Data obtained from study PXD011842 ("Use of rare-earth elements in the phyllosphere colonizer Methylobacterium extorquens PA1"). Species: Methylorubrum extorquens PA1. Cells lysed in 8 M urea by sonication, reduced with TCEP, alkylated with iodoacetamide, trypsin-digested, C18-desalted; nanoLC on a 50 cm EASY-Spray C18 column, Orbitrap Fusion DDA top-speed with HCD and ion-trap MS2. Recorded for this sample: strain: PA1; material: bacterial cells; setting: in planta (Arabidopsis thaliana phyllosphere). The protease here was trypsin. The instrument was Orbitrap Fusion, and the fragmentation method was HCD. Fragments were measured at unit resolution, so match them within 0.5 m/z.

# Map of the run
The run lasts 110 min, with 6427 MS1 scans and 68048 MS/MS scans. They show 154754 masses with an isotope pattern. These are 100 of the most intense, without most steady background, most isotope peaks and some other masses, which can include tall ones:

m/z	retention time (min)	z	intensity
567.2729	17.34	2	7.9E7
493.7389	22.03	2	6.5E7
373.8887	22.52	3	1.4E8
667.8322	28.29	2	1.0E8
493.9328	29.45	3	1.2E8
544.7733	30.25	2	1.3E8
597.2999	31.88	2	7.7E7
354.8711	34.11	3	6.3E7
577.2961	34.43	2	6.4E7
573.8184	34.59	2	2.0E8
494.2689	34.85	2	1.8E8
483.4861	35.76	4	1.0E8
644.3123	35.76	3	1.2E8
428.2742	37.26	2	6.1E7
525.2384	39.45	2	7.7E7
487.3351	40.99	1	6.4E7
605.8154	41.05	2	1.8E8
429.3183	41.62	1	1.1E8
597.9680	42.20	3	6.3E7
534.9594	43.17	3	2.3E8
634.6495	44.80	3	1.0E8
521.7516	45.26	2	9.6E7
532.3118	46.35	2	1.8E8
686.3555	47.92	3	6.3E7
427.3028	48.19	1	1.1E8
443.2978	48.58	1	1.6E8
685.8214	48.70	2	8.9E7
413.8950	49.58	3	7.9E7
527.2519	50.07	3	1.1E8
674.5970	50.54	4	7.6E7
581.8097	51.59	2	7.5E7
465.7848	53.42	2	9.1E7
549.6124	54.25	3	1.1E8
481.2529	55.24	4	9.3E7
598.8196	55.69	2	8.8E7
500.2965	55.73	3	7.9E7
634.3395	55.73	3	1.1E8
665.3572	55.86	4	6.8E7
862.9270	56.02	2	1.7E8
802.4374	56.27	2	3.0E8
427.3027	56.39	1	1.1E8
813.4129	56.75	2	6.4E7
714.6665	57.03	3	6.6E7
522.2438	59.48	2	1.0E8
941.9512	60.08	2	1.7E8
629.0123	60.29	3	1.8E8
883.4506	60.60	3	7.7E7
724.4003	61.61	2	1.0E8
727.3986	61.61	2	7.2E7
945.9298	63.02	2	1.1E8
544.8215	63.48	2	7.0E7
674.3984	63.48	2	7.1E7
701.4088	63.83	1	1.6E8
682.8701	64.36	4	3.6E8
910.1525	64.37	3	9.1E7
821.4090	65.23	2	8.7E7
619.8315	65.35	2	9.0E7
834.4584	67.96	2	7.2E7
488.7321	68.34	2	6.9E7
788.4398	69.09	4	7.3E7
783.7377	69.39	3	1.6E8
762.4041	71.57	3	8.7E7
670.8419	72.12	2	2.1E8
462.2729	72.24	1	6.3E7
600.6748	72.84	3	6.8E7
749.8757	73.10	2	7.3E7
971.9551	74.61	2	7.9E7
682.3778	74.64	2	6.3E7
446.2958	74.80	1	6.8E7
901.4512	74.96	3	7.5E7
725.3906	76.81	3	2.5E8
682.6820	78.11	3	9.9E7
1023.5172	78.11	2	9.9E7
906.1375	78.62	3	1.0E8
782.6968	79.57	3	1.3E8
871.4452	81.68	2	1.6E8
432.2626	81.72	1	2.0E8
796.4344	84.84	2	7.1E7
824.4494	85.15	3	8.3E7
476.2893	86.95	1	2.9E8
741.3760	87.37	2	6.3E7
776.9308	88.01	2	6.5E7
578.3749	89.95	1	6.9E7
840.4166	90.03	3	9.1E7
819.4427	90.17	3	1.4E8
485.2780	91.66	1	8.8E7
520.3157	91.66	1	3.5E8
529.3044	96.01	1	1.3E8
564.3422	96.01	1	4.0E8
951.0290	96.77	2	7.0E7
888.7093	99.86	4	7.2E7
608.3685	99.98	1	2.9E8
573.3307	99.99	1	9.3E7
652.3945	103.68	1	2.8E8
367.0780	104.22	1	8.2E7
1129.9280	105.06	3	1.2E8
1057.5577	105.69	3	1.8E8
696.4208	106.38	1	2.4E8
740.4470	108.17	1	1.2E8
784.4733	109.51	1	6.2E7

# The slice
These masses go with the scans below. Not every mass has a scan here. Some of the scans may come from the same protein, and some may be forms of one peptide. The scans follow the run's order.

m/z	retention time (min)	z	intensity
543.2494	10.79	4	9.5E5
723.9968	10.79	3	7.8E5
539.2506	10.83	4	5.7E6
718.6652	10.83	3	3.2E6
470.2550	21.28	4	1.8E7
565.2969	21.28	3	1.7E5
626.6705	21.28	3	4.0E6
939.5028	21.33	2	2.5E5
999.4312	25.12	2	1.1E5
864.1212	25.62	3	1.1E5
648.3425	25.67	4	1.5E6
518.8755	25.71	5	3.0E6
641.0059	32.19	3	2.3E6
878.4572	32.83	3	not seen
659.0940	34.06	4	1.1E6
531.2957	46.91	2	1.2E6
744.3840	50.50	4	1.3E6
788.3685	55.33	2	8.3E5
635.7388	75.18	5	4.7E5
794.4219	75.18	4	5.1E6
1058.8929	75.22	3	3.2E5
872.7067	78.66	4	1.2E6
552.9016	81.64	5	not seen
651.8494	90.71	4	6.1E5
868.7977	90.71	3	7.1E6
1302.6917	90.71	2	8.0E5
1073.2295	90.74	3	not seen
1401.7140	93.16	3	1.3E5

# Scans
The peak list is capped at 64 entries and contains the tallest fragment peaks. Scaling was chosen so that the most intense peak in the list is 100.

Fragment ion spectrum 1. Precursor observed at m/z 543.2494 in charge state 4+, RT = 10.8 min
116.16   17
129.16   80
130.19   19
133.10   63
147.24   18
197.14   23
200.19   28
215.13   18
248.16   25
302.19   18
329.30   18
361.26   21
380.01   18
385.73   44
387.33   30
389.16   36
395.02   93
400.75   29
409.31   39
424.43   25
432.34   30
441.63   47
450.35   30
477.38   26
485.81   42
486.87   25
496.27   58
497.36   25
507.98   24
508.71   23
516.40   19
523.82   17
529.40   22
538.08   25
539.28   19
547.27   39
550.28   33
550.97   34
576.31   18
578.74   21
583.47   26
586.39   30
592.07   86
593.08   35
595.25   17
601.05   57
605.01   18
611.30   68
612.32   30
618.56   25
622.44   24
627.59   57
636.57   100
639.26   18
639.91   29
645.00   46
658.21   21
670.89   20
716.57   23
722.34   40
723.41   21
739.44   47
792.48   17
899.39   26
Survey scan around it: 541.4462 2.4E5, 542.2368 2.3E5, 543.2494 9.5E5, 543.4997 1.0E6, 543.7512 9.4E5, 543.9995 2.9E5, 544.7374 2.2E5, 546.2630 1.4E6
Assigned peaks: 147.24 is y1, 248.16 is y2, 395.02 is y3, 496.27 is y4, 611.30 is y5, 739.44 is y6, 899.39 is y7, 450.35 is y7²⁺, 200.19 is b2, 329.30 is b3, 586.39 is b5, 485.81 is b9²⁺, 550.28 is b10²⁺, 636.57 is b12²⁺, 716.57 is b13²⁺, 129.16 is y1-H2O, 601.05 is b11²⁺ or y10²⁺, 497.36 is y4+i, 612.32 is y5+i
Ranked matches:
1. AKEQEKAGQETAC(cam)QDTM(ox)TK [0.99]
From: Cell envelope biogenesis protein TolA (KEC54_10485, A0A1P8QVN2, Methylorubrum extorquens)

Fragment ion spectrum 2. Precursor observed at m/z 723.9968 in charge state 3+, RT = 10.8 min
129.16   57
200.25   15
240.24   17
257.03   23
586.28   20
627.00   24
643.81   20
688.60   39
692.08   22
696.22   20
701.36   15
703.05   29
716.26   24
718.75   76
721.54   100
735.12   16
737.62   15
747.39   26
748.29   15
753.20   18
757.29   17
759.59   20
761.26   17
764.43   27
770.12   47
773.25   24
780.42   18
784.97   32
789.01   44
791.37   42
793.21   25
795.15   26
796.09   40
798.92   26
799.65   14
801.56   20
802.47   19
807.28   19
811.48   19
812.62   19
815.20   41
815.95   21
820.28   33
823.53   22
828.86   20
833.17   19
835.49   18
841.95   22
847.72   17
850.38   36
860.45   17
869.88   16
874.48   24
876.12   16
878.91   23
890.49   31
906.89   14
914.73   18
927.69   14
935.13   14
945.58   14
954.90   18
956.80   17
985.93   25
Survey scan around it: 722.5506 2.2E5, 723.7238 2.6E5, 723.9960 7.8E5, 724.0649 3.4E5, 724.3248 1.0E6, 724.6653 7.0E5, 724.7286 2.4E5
The same neutral mass as scan 1, at another charge and at about the same time. The peaks in common include scan 1's b2, b5 and b13²⁺.
Assigned peaks: 793.21 is y14²⁺, 985.93 is y17²⁺, 200.25 is b2, 586.28 is b5, 716.26 is b13²⁺, 780.42 is b14²⁺, 129.16 is y1-H2O
Ranked matches:
1. AKEQEKAGQETAC(cam)QDTM(ox)TK [0.85]
From: Cell envelope biogenesis protein TolA (KEC54_10485, A0A1P8QVN2, Methylorubrum extorquens)

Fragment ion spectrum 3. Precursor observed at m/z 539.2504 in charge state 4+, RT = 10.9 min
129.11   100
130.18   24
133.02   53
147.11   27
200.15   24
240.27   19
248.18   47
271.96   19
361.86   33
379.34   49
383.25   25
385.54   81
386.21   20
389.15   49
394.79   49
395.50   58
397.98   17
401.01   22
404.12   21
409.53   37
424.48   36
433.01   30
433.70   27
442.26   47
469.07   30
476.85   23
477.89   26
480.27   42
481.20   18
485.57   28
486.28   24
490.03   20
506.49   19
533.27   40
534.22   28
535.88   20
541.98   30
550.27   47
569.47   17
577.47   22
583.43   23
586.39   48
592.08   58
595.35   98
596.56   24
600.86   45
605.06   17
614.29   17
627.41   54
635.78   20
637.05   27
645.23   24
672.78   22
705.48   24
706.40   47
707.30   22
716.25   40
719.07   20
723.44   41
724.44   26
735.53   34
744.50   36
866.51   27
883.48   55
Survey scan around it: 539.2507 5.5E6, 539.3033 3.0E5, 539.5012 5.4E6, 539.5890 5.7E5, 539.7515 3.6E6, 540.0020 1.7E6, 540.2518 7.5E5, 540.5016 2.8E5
Relative to scan 1, the neutral mass is about 16.00 Da lighter. Shared peaks include that scan's b2, b5, b10²⁺, b13²⁺, y1 and y2. Moved by the same mass: scan 1's y3 to 379.34, y4 to 480.27, y5 to 595.35, y6 to 723.44, y7 to 883.48.
Assigned peaks: 147.11 is y1, 248.18 is y2, 379.34 is y3, 480.27 is y4, 595.35 is y5, 723.44 is y6, 883.48 is y7, 442.26 is y7²⁺, 200.15 is b2, 586.39 is b5, 550.27 is b10²⁺, 600.86 is b11²⁺, 716.25 is b13²⁺, 476.85 is b9-H2O²⁺, 481.20 is y4+i
Ranked matches:
1. AKEQEKAGQETAC(cam)QDTMTK [0.99]
From: Cell envelope biogenesis protein TolA (KEC54_10485, A0A1P8QVN2, Methylorubrum extorquens)

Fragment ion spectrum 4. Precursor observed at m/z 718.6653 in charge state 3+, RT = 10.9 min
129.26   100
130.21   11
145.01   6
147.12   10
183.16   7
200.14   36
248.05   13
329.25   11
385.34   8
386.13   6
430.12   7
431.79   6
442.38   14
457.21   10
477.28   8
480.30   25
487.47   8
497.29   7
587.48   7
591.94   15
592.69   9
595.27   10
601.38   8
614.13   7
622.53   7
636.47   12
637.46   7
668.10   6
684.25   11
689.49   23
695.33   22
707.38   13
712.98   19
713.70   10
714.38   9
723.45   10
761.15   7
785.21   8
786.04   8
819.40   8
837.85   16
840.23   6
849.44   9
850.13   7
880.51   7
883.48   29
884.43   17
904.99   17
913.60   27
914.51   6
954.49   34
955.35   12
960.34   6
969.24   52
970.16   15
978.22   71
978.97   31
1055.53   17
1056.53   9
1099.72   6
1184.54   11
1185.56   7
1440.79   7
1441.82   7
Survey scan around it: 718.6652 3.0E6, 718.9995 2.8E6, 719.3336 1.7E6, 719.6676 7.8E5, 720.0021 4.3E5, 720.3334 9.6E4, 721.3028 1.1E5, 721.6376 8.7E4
The same neutral mass as scan 3, in a different charge state and at about the same time. Shared peaks include scan 3's b2, y1, y4, y5, y6, y7 and y7²⁺.
Assigned peaks: 147.12 is y1, 480.30 is y4, 595.27 is y5, 723.45 is y6, 883.48 is y7, 442.38 is y7²⁺, 954.49 is y8, 1055.53 is y9, 1184.54 is y10, 1440.79 is y13, 785.21 is y14²⁺, 849.44 is y15²⁺, 913.60 is y16²⁺, 978.22 is y17²⁺, 695.33 is y18³⁺, 200.14 is b2, 329.25 is b3, 457.21 is b4, 714.38 is b6, 1099.72 is b10, 636.47 is b12²⁺, 837.85 is b15²⁺, 129.26 is y1-H2O, 969.24 is y17-H2O²⁺, 183.16 is b2-NH3, 591.94 is b11-H2O²⁺, 707.38 is b13-H2O²⁺, 712.98 is precursor-H2O³⁺, 884.43 is y7+i, 955.35 is y8+i, 1056.53 is y9+i, 1185.56 is y10+i, 1441.82 is y13+i
Ranked matches:
1. AKEQEKAGQETAC(cam)QDTMTK [0.99]
From: Cell envelope biogenesis protein TolA (KEC54_10485, A0A1P8QVN2, Methylorubrum extorquens)

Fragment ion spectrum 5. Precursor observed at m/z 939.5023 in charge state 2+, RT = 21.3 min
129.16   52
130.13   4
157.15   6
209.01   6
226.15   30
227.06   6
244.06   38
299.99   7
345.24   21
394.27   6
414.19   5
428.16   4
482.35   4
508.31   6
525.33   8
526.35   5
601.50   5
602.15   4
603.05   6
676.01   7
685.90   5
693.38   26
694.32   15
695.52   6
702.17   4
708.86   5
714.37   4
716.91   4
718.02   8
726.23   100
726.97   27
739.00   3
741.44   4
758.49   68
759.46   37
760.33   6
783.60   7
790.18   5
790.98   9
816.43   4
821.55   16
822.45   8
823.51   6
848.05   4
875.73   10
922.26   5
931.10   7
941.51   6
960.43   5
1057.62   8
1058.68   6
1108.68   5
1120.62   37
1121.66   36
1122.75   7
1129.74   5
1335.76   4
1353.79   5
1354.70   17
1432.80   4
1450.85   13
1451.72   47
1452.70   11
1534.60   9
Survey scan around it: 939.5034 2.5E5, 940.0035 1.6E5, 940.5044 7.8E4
Assigned peaks: 345.24 is y3, 758.49 is y7, 960.43 is y9, 1057.62 is y10, 1353.79 is y14, 1450.85 is y15, 726.23 is y15²⁺, 790.18 is y16²⁺, 428.16 is b4, 525.33 is b5, 693.38 is b7, 821.55 is b9, 1120.62 is b12, 129.16 is y1-H2O, 741.44 is y7-NH3, 1335.76 is y14-H2O, 1432.80 is y15-H2O, 716.91 is y15-H2O²⁺, 508.31 is b5-NH3, 157.15 is a2, 694.32 is b7+i, 759.46 is y7+i, 822.45 is b9+i, 1058.68 is y10+i
Ranked matches:
1. ALDKPPAGAPSDPSTKPTK [0.85]
2. ALDKPPAGAPSDPSTKTPK [0.05]
These differ by one swap of neighbours.
From: Cell envelope biogenesis protein TolA (KEC54_10485, A0A1P8QVN2, Methylorubrum extorquens)

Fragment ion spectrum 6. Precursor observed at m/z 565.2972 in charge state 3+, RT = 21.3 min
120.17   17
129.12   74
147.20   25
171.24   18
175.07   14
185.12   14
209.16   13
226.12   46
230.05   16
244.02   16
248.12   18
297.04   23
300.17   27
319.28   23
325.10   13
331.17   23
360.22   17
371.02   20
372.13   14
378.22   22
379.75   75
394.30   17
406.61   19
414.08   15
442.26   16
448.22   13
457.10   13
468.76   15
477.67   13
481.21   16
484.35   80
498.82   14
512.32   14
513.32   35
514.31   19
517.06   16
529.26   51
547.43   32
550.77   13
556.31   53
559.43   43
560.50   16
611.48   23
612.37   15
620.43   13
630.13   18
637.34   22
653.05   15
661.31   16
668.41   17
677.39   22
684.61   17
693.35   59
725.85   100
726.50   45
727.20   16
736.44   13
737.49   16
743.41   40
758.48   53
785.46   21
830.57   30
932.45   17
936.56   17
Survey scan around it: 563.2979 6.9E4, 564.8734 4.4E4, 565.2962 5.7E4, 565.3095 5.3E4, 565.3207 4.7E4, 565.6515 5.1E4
Relative to scan 5, the neutral mass is about 184.12 Da lighter. Recurring here: scan 5's y7 and y15²⁺. Moved by the same mass: scan 5's b4 to 244.02 (b2 here), b9 to 637.34 (b7 here), b12 to 936.56 (b10 here).
Assigned peaks: 147.20 is y1, 248.12 is y2, 661.31 is y6, 758.48 is y7, 379.75 is y7²⁺, 529.26 is y10²⁺, 677.39 is y14²⁺, 725.85 is y15²⁺, 484.35 is y15³⁺, 244.02 is b2, 171.24 is b3²⁺, 637.34 is b7, 319.28 is b7²⁺, 936.56 is b10, 468.76 is b10²⁺, 611.48 is b13²⁺, 129.12 is y1-H2O, 226.12 is b2-H2O, 481.21 is y9²⁺ or a5, 559.43 is precursor-H2O³⁺
Ranked matches:
1. DKPPAGAPSDPSTKPTK [0.99]
From: Cell envelope biogenesis protein TolA (KEC54_10485, A0A1P8QVN2, Methylorubrum extorquens)

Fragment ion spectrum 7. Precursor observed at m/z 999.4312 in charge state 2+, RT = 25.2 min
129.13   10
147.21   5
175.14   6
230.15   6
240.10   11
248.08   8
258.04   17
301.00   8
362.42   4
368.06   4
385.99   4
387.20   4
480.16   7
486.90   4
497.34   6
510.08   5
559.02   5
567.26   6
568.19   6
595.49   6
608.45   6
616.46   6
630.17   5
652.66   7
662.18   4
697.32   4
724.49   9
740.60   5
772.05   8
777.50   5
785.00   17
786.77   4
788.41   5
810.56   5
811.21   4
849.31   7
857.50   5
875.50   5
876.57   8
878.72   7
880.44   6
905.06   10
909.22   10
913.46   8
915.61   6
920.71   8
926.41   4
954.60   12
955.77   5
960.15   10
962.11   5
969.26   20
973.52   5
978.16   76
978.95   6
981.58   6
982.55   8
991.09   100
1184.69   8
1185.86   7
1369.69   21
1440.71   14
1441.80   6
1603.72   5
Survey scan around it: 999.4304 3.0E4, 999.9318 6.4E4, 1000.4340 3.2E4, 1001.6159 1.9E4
Assigned peaks: nothing assigned
Ranked matches: no confident match

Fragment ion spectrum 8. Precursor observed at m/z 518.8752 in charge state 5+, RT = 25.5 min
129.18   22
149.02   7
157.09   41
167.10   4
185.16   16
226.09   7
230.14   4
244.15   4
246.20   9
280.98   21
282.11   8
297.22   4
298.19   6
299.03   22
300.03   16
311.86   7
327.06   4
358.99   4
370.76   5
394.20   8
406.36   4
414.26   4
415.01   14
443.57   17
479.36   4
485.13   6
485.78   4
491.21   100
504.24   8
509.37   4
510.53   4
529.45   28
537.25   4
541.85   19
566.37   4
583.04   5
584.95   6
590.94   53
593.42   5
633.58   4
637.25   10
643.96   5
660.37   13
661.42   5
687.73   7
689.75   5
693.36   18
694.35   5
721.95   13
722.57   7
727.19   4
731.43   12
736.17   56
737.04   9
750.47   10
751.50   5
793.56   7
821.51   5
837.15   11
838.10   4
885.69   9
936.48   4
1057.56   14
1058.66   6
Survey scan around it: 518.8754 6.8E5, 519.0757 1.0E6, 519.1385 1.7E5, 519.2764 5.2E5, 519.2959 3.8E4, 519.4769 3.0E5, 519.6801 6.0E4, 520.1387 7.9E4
Compared with scan 5, the neutral mass is about 712.35 Da heavier. The peaks in common include scan 5's b7 and b9. Shifted by that mass: scan 5's y3 to 1057.56 (y10 here).
Assigned peaks: 246.20 is y2, 504.24 is y4, 660.37 is y6, 731.43 is y7, 1057.56 is y10, 593.42 is y11²⁺, 736.17 is y14²⁺, 491.21 is y14³⁺, 837.15 is y16²⁺, 885.69 is y17²⁺, 590.94 is y17³⁺, 721.95 is y22³⁺, 185.16 is b2, 311.86 is b6²⁺, 693.36 is b7, 750.47 is b8, 821.51 is b9, 167.10 is b2-H2O, 157.09 is a2 or y1-H2O, 529.45 is y10²⁺ or y15³⁺, 661.42 is y6+i, 751.50 is b8+i, 1058.66 is y10+i
Ranked matches:
1. ALDKPPAGAPSDPSTKPTKAGVEEAR [0.99]
From: Cell envelope biogenesis protein TolA (KEC54_10485, A0A1P8QVN2, Methylorubrum extorquens)

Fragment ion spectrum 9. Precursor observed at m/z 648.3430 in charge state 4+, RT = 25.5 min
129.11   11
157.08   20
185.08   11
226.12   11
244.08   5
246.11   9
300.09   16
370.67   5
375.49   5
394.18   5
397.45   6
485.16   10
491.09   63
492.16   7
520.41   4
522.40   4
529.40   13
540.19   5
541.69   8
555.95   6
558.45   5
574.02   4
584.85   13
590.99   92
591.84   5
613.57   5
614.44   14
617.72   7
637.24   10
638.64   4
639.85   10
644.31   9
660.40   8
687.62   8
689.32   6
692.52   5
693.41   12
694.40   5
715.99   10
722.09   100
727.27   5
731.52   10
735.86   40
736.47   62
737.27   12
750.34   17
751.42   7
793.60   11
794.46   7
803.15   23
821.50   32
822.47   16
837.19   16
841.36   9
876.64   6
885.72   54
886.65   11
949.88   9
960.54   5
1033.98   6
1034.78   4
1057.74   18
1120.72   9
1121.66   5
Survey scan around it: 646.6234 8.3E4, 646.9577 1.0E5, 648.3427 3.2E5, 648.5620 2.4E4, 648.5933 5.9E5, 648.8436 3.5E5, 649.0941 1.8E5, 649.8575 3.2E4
The same neutral mass as scan 8, at another charge and at about the same time. The peaks in common include that scan's y7, y10, y14²⁺, y14³⁺, y16²⁺, y17²⁺, y17³⁺ and y22³⁺.
Assigned peaks: 246.11 is y2, 660.40 is y6, 731.52 is y7, 960.54 is y9, 1057.74 is y10, 687.62 is y13²⁺, 735.86 is y14²⁺, 491.09 is y14³⁺, 793.60 is y15²⁺, 837.19 is y16²⁺, 558.45 is y16³⁺, 885.72 is y17²⁺, 590.99 is y17³⁺, 614.44 is y18³⁺, 949.88 is y19²⁺, 722.09 is y22³⁺, 185.08 is b2, 300.09 is b3, 693.41 is b7, 750.34 is b8, 821.50 is b9, 1120.72 is b12, 841.36 is y8-H2O, 157.08 is a2 or y1-H2O, 529.40 is y10²⁺ or y15³⁺, 694.40 is b7+i, 751.42 is b8+i, 822.47 is b9+i, 1121.66 is b12+i
Ranked matches:
1. ALDKPPAGAPSDPSTKPTKAGVEEAR [0.99]
From: Cell envelope biogenesis protein TolA (KEC54_10485, A0A1P8QVN2, Methylorubrum extorquens)

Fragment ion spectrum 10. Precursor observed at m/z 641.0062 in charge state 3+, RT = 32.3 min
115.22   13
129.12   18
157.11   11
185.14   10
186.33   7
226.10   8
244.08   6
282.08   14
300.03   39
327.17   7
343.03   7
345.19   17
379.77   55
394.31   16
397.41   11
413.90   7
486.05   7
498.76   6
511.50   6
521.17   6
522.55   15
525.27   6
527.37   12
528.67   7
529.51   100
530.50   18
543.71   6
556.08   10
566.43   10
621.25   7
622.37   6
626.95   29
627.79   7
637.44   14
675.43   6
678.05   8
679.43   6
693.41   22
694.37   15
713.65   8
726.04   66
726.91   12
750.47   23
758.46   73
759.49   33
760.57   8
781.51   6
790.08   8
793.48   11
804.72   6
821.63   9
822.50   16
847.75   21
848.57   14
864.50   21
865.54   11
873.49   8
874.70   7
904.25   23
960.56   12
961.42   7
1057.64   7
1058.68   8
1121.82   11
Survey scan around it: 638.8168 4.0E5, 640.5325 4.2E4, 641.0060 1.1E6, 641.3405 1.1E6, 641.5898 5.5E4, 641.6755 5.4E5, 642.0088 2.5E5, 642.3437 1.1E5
Assigned peaks: nothing assigned
Ranked matches: not identified

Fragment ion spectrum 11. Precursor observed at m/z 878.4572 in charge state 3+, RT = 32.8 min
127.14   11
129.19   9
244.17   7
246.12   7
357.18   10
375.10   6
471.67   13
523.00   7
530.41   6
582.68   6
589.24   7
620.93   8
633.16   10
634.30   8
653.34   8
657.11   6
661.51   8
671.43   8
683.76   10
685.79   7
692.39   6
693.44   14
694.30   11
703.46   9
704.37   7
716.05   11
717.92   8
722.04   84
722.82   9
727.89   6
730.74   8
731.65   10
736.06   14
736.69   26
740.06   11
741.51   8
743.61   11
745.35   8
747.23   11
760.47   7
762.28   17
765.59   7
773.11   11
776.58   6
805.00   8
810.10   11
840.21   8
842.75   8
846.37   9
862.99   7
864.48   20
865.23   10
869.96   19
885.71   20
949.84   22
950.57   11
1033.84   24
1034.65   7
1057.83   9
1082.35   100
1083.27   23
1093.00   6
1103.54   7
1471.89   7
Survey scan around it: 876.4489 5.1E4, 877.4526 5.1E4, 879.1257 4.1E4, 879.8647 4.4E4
Assigned peaks: 731.65 is y7, 1057.83 is y10, 736.06 is y14²⁺, 885.71 is y17²⁺, 949.84 is y19²⁺, 1033.84 is y21²⁺, 1082.35 is y22²⁺, 722.04 is y22³⁺, 471.67 is b4, 736.69 is b7, 864.48 is b9, 582.68 is b12²⁺, 842.75 is y8-NH3, 776.58 is b8-NH3, 765.59 is a8, 716.05 is b15-H2O²⁺ or y22-H2O³⁺
Ranked matches:
1. (carb)-ALDKPPAGAPSDPSTKPTKAGVEEAR [0.35]
From: Cell envelope biogenesis protein TolA (KEC54_10485, A0A1P8QVN2, Methylorubrum extorquens), if the peptide is right

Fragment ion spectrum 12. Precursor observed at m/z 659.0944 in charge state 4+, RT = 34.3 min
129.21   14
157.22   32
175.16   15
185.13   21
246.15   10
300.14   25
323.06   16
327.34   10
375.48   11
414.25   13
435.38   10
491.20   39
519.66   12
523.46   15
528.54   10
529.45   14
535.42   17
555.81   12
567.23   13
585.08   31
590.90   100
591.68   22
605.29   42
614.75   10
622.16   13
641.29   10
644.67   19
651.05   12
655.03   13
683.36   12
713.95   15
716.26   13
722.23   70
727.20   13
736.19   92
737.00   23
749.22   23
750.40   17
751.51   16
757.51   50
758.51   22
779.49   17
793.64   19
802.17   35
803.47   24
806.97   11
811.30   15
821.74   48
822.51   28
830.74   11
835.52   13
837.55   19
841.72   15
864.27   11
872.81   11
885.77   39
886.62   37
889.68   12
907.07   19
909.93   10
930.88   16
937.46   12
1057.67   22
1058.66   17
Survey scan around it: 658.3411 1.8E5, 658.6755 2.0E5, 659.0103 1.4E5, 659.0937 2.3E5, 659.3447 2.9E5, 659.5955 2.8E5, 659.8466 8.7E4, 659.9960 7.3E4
Assigned peaks: nothing assigned
Ranked matches: unidentified

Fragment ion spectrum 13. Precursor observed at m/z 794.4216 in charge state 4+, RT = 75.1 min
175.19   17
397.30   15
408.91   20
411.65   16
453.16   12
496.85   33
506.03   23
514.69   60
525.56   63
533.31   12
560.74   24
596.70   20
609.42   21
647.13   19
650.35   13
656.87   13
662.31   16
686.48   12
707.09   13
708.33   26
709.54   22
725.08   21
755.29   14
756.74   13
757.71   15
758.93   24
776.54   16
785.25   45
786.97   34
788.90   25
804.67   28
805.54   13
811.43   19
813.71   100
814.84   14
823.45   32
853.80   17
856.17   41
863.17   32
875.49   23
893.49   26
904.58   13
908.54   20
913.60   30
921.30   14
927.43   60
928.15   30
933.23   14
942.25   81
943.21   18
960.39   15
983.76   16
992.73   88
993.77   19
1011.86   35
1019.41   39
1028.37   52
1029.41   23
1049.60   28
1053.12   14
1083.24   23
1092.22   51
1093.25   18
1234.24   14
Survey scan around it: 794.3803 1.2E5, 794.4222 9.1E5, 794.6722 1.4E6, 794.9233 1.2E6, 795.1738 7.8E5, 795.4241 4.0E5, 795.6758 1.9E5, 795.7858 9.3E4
Assigned peaks: 175.19 is y1, 408.91 is y6²⁺, 514.69 is y8²⁺, 650.35 is y11²⁺, 707.09 is y12²⁺, 813.71 is y15²⁺, 863.17 is y16²⁺, 913.60 is y17²⁺, 942.25 is y18²⁺, 662.31 is y19³⁺, 1092.22 is y22²⁺, 1234.24 is y26²⁺, 856.17 is y27³⁺, 927.43 is y30³⁺, 960.39 is y31³⁺, 1011.86 is y33³⁺, 453.16 is b6, 609.42 is b8, 708.33 is b9, 893.49 is b12, 1049.60 is b14, 647.13 is b17²⁺, 1083.24 is y22-H2O²⁺, 875.49 is b12-H2O, 785.25 is y24³⁺ or y14²⁺, 823.45 is y26³⁺ or b22-H2O²⁺, 1028.37 is y8 or y20²⁺
Ranked matches:
1. AAGPVGGVVGGAVGAATGTVGGVLGVDPDARREER [0.99]
From: Carboxylesterase (KEC54_12470, A0A1P8QUP8, Methylorubrum extorquens)

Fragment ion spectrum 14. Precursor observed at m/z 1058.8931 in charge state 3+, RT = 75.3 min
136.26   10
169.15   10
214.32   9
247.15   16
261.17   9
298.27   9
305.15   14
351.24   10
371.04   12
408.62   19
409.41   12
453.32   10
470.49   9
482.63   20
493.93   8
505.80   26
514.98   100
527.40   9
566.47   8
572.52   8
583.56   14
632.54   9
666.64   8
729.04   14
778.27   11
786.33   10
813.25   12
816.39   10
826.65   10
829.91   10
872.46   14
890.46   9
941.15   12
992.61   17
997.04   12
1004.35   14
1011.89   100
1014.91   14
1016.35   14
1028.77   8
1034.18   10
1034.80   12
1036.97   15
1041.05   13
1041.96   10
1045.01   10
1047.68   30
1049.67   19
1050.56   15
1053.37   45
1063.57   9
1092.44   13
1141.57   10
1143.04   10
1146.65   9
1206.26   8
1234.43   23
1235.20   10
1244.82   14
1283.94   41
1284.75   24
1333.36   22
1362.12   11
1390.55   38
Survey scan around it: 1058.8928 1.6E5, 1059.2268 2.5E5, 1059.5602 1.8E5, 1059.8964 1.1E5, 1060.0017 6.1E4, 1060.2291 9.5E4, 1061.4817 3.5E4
The same neutral mass as scan 13, in a different charge state and at about the same time. Recurring here: that scan's b6, b14, y8²⁺, y26²⁺ and y33³⁺.
Assigned peaks: 816.39 is y6, 514.98 is y8²⁺, 572.52 is y9²⁺, 1063.57 is y21²⁺, 1141.57 is y23²⁺, 1234.43 is y26²⁺, 1283.94 is y27²⁺, 1333.36 is y28²⁺, 1362.12 is y29²⁺, 1390.55 is y30²⁺, 1011.89 is y33³⁺, 453.32 is b6, 1049.67 is b14, 992.61 is b13 or y19²⁺, 1050.56 is b14+i
Ranked matches:
1. AAGPVGGVVGGAVGAATGTVGGVLGVDPDARREER [0.90]
From: Carboxylesterase (KEC54_12470, A0A1P8QUP8, Methylorubrum extorquens)

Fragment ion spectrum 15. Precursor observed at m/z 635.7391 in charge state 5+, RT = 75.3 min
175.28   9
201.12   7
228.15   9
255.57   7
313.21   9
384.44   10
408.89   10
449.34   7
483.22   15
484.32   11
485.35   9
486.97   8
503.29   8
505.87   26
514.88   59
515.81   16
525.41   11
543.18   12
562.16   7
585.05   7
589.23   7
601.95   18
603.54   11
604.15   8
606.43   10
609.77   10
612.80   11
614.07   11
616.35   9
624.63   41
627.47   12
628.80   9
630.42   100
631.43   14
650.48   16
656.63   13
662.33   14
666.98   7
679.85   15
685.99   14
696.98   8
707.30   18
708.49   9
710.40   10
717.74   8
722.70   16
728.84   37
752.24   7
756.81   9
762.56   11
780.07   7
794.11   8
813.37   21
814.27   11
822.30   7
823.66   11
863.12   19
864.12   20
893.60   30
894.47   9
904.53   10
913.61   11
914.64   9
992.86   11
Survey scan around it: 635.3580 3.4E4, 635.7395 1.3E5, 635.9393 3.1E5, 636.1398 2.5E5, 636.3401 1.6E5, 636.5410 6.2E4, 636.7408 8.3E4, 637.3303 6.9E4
The same neutral mass as scan 13, in a different charge state and at about the same time. Recurring here: that scan's b12, y1, y6²⁺, y8²⁺, y11²⁺, y16²⁺, y17²⁺ and y19³⁺.
Assigned peaks: 175.28 is y1, 589.23 is y4, 408.89 is y6²⁺, 514.88 is y8²⁺, 650.48 is y11²⁺, 863.12 is y16²⁺, 913.61 is y17²⁺, 662.33 is y19³⁺, 685.99 is y20³⁺, 728.84 is y22³⁺, 822.30 is b11, 893.60 is b12, 992.86 is y19²⁺ or y32³⁺, 894.47 is b12+i
Ranked matches:
1. AAGPVGGVVGGAVGAATGTVGGVLGVDPDARREER [0.99]
From: Carboxylesterase (KEC54_12470, A0A1P8QUP8, Methylorubrum extorquens)

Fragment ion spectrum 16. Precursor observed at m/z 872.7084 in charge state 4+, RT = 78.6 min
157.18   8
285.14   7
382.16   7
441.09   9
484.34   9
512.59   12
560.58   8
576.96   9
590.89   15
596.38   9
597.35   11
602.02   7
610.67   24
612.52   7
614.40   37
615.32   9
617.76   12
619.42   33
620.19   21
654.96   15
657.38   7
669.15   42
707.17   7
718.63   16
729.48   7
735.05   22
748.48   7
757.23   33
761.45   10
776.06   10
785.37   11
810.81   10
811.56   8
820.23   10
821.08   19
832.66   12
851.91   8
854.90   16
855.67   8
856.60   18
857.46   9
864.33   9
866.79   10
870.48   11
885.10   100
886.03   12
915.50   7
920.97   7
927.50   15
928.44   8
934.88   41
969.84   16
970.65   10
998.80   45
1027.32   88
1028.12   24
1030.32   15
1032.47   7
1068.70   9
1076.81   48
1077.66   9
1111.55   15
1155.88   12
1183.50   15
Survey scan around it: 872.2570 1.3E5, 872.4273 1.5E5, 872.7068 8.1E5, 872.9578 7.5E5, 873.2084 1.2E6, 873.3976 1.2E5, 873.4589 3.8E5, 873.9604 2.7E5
Assigned peaks: 614.40 is y5, 729.48 is y6, 735.05 is y15²⁺, 821.08 is y17²⁺, 856.60 is y18²⁺, 885.10 is y19²⁺, 934.88 is y20²⁺, 1027.32 is y23²⁺, 1076.81 is y24²⁺, 1183.50 is y27²⁺, 854.90 is y29³⁺, 920.97 is y32³⁺, 1111.55 is y37³⁺, 870.48 is b9, 927.50 is b10, 590.89 is b13²⁺, 619.42 is b14²⁺, 669.15 is b15²⁺, 718.63 is b16²⁺, 810.81 is b19²⁺, 596.38 is y5-H2O, 597.35 is y5-NH3, 998.80 is y22²⁺ or y9, 1030.32 is b25-H2O²⁺ or y35³⁺, 615.32 is y5+i, 928.44 is b10+i
Ranked matches:
1. GVEDGNRAAGPVGGVVGGAVGAATGTVGGVLGVDPDARR [0.99]
From: Carboxylesterase (KEC54_12470, A0A1P8QUP8, Methylorubrum extorquens)

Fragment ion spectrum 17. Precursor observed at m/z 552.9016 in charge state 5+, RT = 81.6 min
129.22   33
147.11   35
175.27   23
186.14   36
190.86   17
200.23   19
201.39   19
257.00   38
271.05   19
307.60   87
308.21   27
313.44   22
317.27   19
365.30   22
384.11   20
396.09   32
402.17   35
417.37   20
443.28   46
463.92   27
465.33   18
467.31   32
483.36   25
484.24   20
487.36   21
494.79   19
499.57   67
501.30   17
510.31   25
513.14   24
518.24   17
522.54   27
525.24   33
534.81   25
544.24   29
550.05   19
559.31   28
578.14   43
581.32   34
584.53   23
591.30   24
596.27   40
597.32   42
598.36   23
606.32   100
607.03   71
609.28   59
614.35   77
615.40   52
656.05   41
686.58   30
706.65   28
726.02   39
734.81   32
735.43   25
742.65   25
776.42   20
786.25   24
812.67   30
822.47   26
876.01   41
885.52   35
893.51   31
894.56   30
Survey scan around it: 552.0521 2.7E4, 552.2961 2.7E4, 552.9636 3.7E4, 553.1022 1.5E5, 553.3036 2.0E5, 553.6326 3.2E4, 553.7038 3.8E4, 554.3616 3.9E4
Relative to scan 13, this peptide measures about 414.19 Da lighter. The peaks in common include scan 13's b8, b12 and y1. Shifted by that mass, divided by the ion's charge: that scan's y16²⁺ to 656.05 (y13²⁺ here).
Assigned peaks: 175.27 is y1, 402.17 is y3, 614.35 is y5, 365.30 is y6²⁺, 885.52 is y8, 656.05 is y13²⁺, 200.23 is b3, 396.09 is b5, 510.31 is b7, 609.28 is b8, 822.47 is b11, 893.51 is b12, 596.27 is b16²⁺, 726.02 is b19²⁺, 384.11 is y3-H2O, 591.30 is b8-H2O
Ranked matches:
1. AAGPVGGVVGGAVGAATGTVGGVLGVDPDARR [0.99]
From: Carboxylesterase (KEC54_12470, A0A1P8QUP8, Methylorubrum extorquens)

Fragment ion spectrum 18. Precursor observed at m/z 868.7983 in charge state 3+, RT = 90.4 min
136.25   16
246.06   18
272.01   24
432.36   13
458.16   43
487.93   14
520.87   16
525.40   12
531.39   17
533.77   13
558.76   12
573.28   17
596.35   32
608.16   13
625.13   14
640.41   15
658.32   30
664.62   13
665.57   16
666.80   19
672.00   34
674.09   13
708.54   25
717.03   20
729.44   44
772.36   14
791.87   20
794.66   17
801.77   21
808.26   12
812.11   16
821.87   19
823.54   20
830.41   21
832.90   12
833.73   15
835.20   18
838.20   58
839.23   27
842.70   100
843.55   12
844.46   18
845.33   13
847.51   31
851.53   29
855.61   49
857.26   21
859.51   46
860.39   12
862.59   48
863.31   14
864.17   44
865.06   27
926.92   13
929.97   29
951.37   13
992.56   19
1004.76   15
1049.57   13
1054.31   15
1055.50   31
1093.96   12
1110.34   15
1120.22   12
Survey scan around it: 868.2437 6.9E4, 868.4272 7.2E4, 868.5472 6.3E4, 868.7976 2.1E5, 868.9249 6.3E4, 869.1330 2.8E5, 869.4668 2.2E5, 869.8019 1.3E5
Against scan 17, this peptide measures about 156.10 Da lighter. Recurring here: that scan's b16²⁺. Moved by the same mass: that scan's y3 to 246.06 (y2 here), y5 to 458.16 (y4 here), y8 to 729.44 (y7 here).
Assigned peaks: 246.06 is y2, 458.16 is y4, 573.28 is y5, 672.00 is y6, 729.44 is y7, 842.70 is y8, 1055.50 is y11, 708.54 is b9, 992.56 is b13, 1049.57 is b14, 596.35 is b16²⁺, 717.03 is b19-H2O²⁺, 823.54 is b22-H2O²⁺, 843.55 is y8+i
Ranked matches:
1. AAGPVGGVVGGAVGAATGTVGGVLGVDPDAR [0.90]
From: Carboxylesterase (KEC54_12470, A0A1P8QUP8, Methylorubrum extorquens)

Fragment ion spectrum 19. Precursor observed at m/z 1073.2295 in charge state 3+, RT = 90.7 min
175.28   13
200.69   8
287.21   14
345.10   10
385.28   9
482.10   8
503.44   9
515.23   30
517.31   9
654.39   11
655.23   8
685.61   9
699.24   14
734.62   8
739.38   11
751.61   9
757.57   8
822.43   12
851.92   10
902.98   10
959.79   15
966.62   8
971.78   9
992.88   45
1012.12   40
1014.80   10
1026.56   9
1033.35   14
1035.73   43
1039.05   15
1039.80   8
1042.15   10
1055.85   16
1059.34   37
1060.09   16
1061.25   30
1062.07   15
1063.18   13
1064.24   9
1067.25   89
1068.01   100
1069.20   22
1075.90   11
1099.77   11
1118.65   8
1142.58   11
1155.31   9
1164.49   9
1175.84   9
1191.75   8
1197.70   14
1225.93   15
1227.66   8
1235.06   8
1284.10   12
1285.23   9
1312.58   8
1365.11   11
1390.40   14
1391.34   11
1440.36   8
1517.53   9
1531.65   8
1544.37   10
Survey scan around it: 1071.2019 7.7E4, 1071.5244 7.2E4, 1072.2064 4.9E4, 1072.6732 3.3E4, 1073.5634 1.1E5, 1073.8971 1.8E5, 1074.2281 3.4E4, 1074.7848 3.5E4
Assigned peaks: nothing assigned
Ranked matches: unknown

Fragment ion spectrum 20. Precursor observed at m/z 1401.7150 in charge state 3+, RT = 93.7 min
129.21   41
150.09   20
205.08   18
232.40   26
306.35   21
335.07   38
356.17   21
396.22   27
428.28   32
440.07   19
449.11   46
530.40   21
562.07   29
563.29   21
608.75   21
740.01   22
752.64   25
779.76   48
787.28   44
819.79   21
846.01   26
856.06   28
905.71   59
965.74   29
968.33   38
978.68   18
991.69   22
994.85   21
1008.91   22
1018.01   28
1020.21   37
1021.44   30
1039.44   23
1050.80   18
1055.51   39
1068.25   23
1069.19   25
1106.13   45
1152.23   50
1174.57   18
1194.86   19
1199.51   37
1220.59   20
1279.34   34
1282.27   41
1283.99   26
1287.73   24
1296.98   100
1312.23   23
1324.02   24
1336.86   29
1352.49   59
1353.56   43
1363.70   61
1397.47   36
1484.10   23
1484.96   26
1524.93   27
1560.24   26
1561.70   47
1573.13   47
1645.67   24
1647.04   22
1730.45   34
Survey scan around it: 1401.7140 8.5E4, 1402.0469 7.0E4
Assigned peaks: nothing assigned
Ranked matches: no reliable match

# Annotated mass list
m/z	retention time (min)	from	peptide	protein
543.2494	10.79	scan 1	AKEQEKAGQETAC(cam)QDTM(ox)TK	Cell envelope biogenesis protein TolA (A0A1P8QVN2)
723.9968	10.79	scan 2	AKEQEKAGQETAC(cam)QDTM(ox)TK	Cell envelope biogenesis protein TolA (A0A1P8QVN2)
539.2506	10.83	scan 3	AKEQEKAGQETAC(cam)QDTMTK	Cell envelope biogenesis protein TolA (A0A1P8QVN2)
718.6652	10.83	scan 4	AKEQEKAGQETAC(cam)QDTMTK	Cell envelope biogenesis protein TolA (A0A1P8QVN2)
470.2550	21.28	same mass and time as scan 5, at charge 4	ALDKPPAGAPSDPSTKPTK	Cell envelope biogenesis protein TolA (A0A1P8QVN2)
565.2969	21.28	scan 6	DKPPAGAPSDPSTKPTK	Cell envelope biogenesis protein TolA (A0A1P8QVN2)
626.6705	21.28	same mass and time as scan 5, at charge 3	ALDKPPAGAPSDPSTKPTK	Cell envelope biogenesis protein TolA (A0A1P8QVN2)
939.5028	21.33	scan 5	ALDKPPAGAPSDPSTKPTK	Cell envelope biogenesis protein TolA (A0A1P8QVN2)
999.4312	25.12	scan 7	unknown	-
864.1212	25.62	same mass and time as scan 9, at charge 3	ALDKPPAGAPSDPSTKPTKAGVEEAR	Cell envelope biogenesis protein TolA (A0A1P8QVN2)
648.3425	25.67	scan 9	ALDKPPAGAPSDPSTKPTKAGVEEAR	Cell envelope biogenesis protein TolA (A0A1P8QVN2)
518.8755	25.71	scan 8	ALDKPPAGAPSDPSTKPTKAGVEEAR	Cell envelope biogenesis protein TolA (A0A1P8QVN2)
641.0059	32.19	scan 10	unknown	-
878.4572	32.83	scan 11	(carb)-ALDKPPAGAPSDPSTKPTKAGVEEAR (only a guess)	Cell envelope biogenesis protein TolA (A0A1P8QVN2), if the peptide is right
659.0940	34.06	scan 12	unknown	-
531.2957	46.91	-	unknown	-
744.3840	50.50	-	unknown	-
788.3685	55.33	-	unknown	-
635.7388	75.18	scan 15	AAGPVGGVVGGAVGAATGTVGGVLGVDPDARREER	Carboxylesterase (A0A1P8QUP8)
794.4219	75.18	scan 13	AAGPVGGVVGGAVGAATGTVGGVLGVDPDARREER	Carboxylesterase (A0A1P8QUP8)
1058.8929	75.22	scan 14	AAGPVGGVVGGAVGAATGTVGGVLGVDPDARREER	Carboxylesterase (A0A1P8QUP8)
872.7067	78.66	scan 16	GVEDGNRAAGPVGGVVGGAVGAATGTVGGVLGVDPDARR	Carboxylesterase (A0A1P8QUP8)
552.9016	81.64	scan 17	AAGPVGGVVGGAVGAATGTVGGVLGVDPDARR	Carboxylesterase (A0A1P8QUP8)
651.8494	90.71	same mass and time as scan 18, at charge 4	AAGPVGGVVGGAVGAATGTVGGVLGVDPDAR	Carboxylesterase (A0A1P8QUP8)
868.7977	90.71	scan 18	AAGPVGGVVGGAVGAATGTVGGVLGVDPDAR	Carboxylesterase (A0A1P8QUP8)
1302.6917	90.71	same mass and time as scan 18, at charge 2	AAGPVGGVVGGAVGAATGTVGGVLGVDPDAR	Carboxylesterase (A0A1P8QUP8)
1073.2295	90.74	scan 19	unknown	-
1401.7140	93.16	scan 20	unknown	-

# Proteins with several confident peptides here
- Scans 1, 2, 3, 4, 5, 6, 8 and 9: 4 peptides of Cell envelope biogenesis protein TolA (KEC54_10485, A0A1P8QVN2, Methylorubrum extorquens). These scans cover residues 61-86 and 92-110 of its 119 residues. Scan 11 may belong here too.
- Scans 13, 14, 15, 16, 17 and 18: 4 peptides of Carboxylesterase (KEC54_12470, A0A1P8QUP8, Methylorubrum extorquens). These scans cover residues 33-74 of its 89 residues.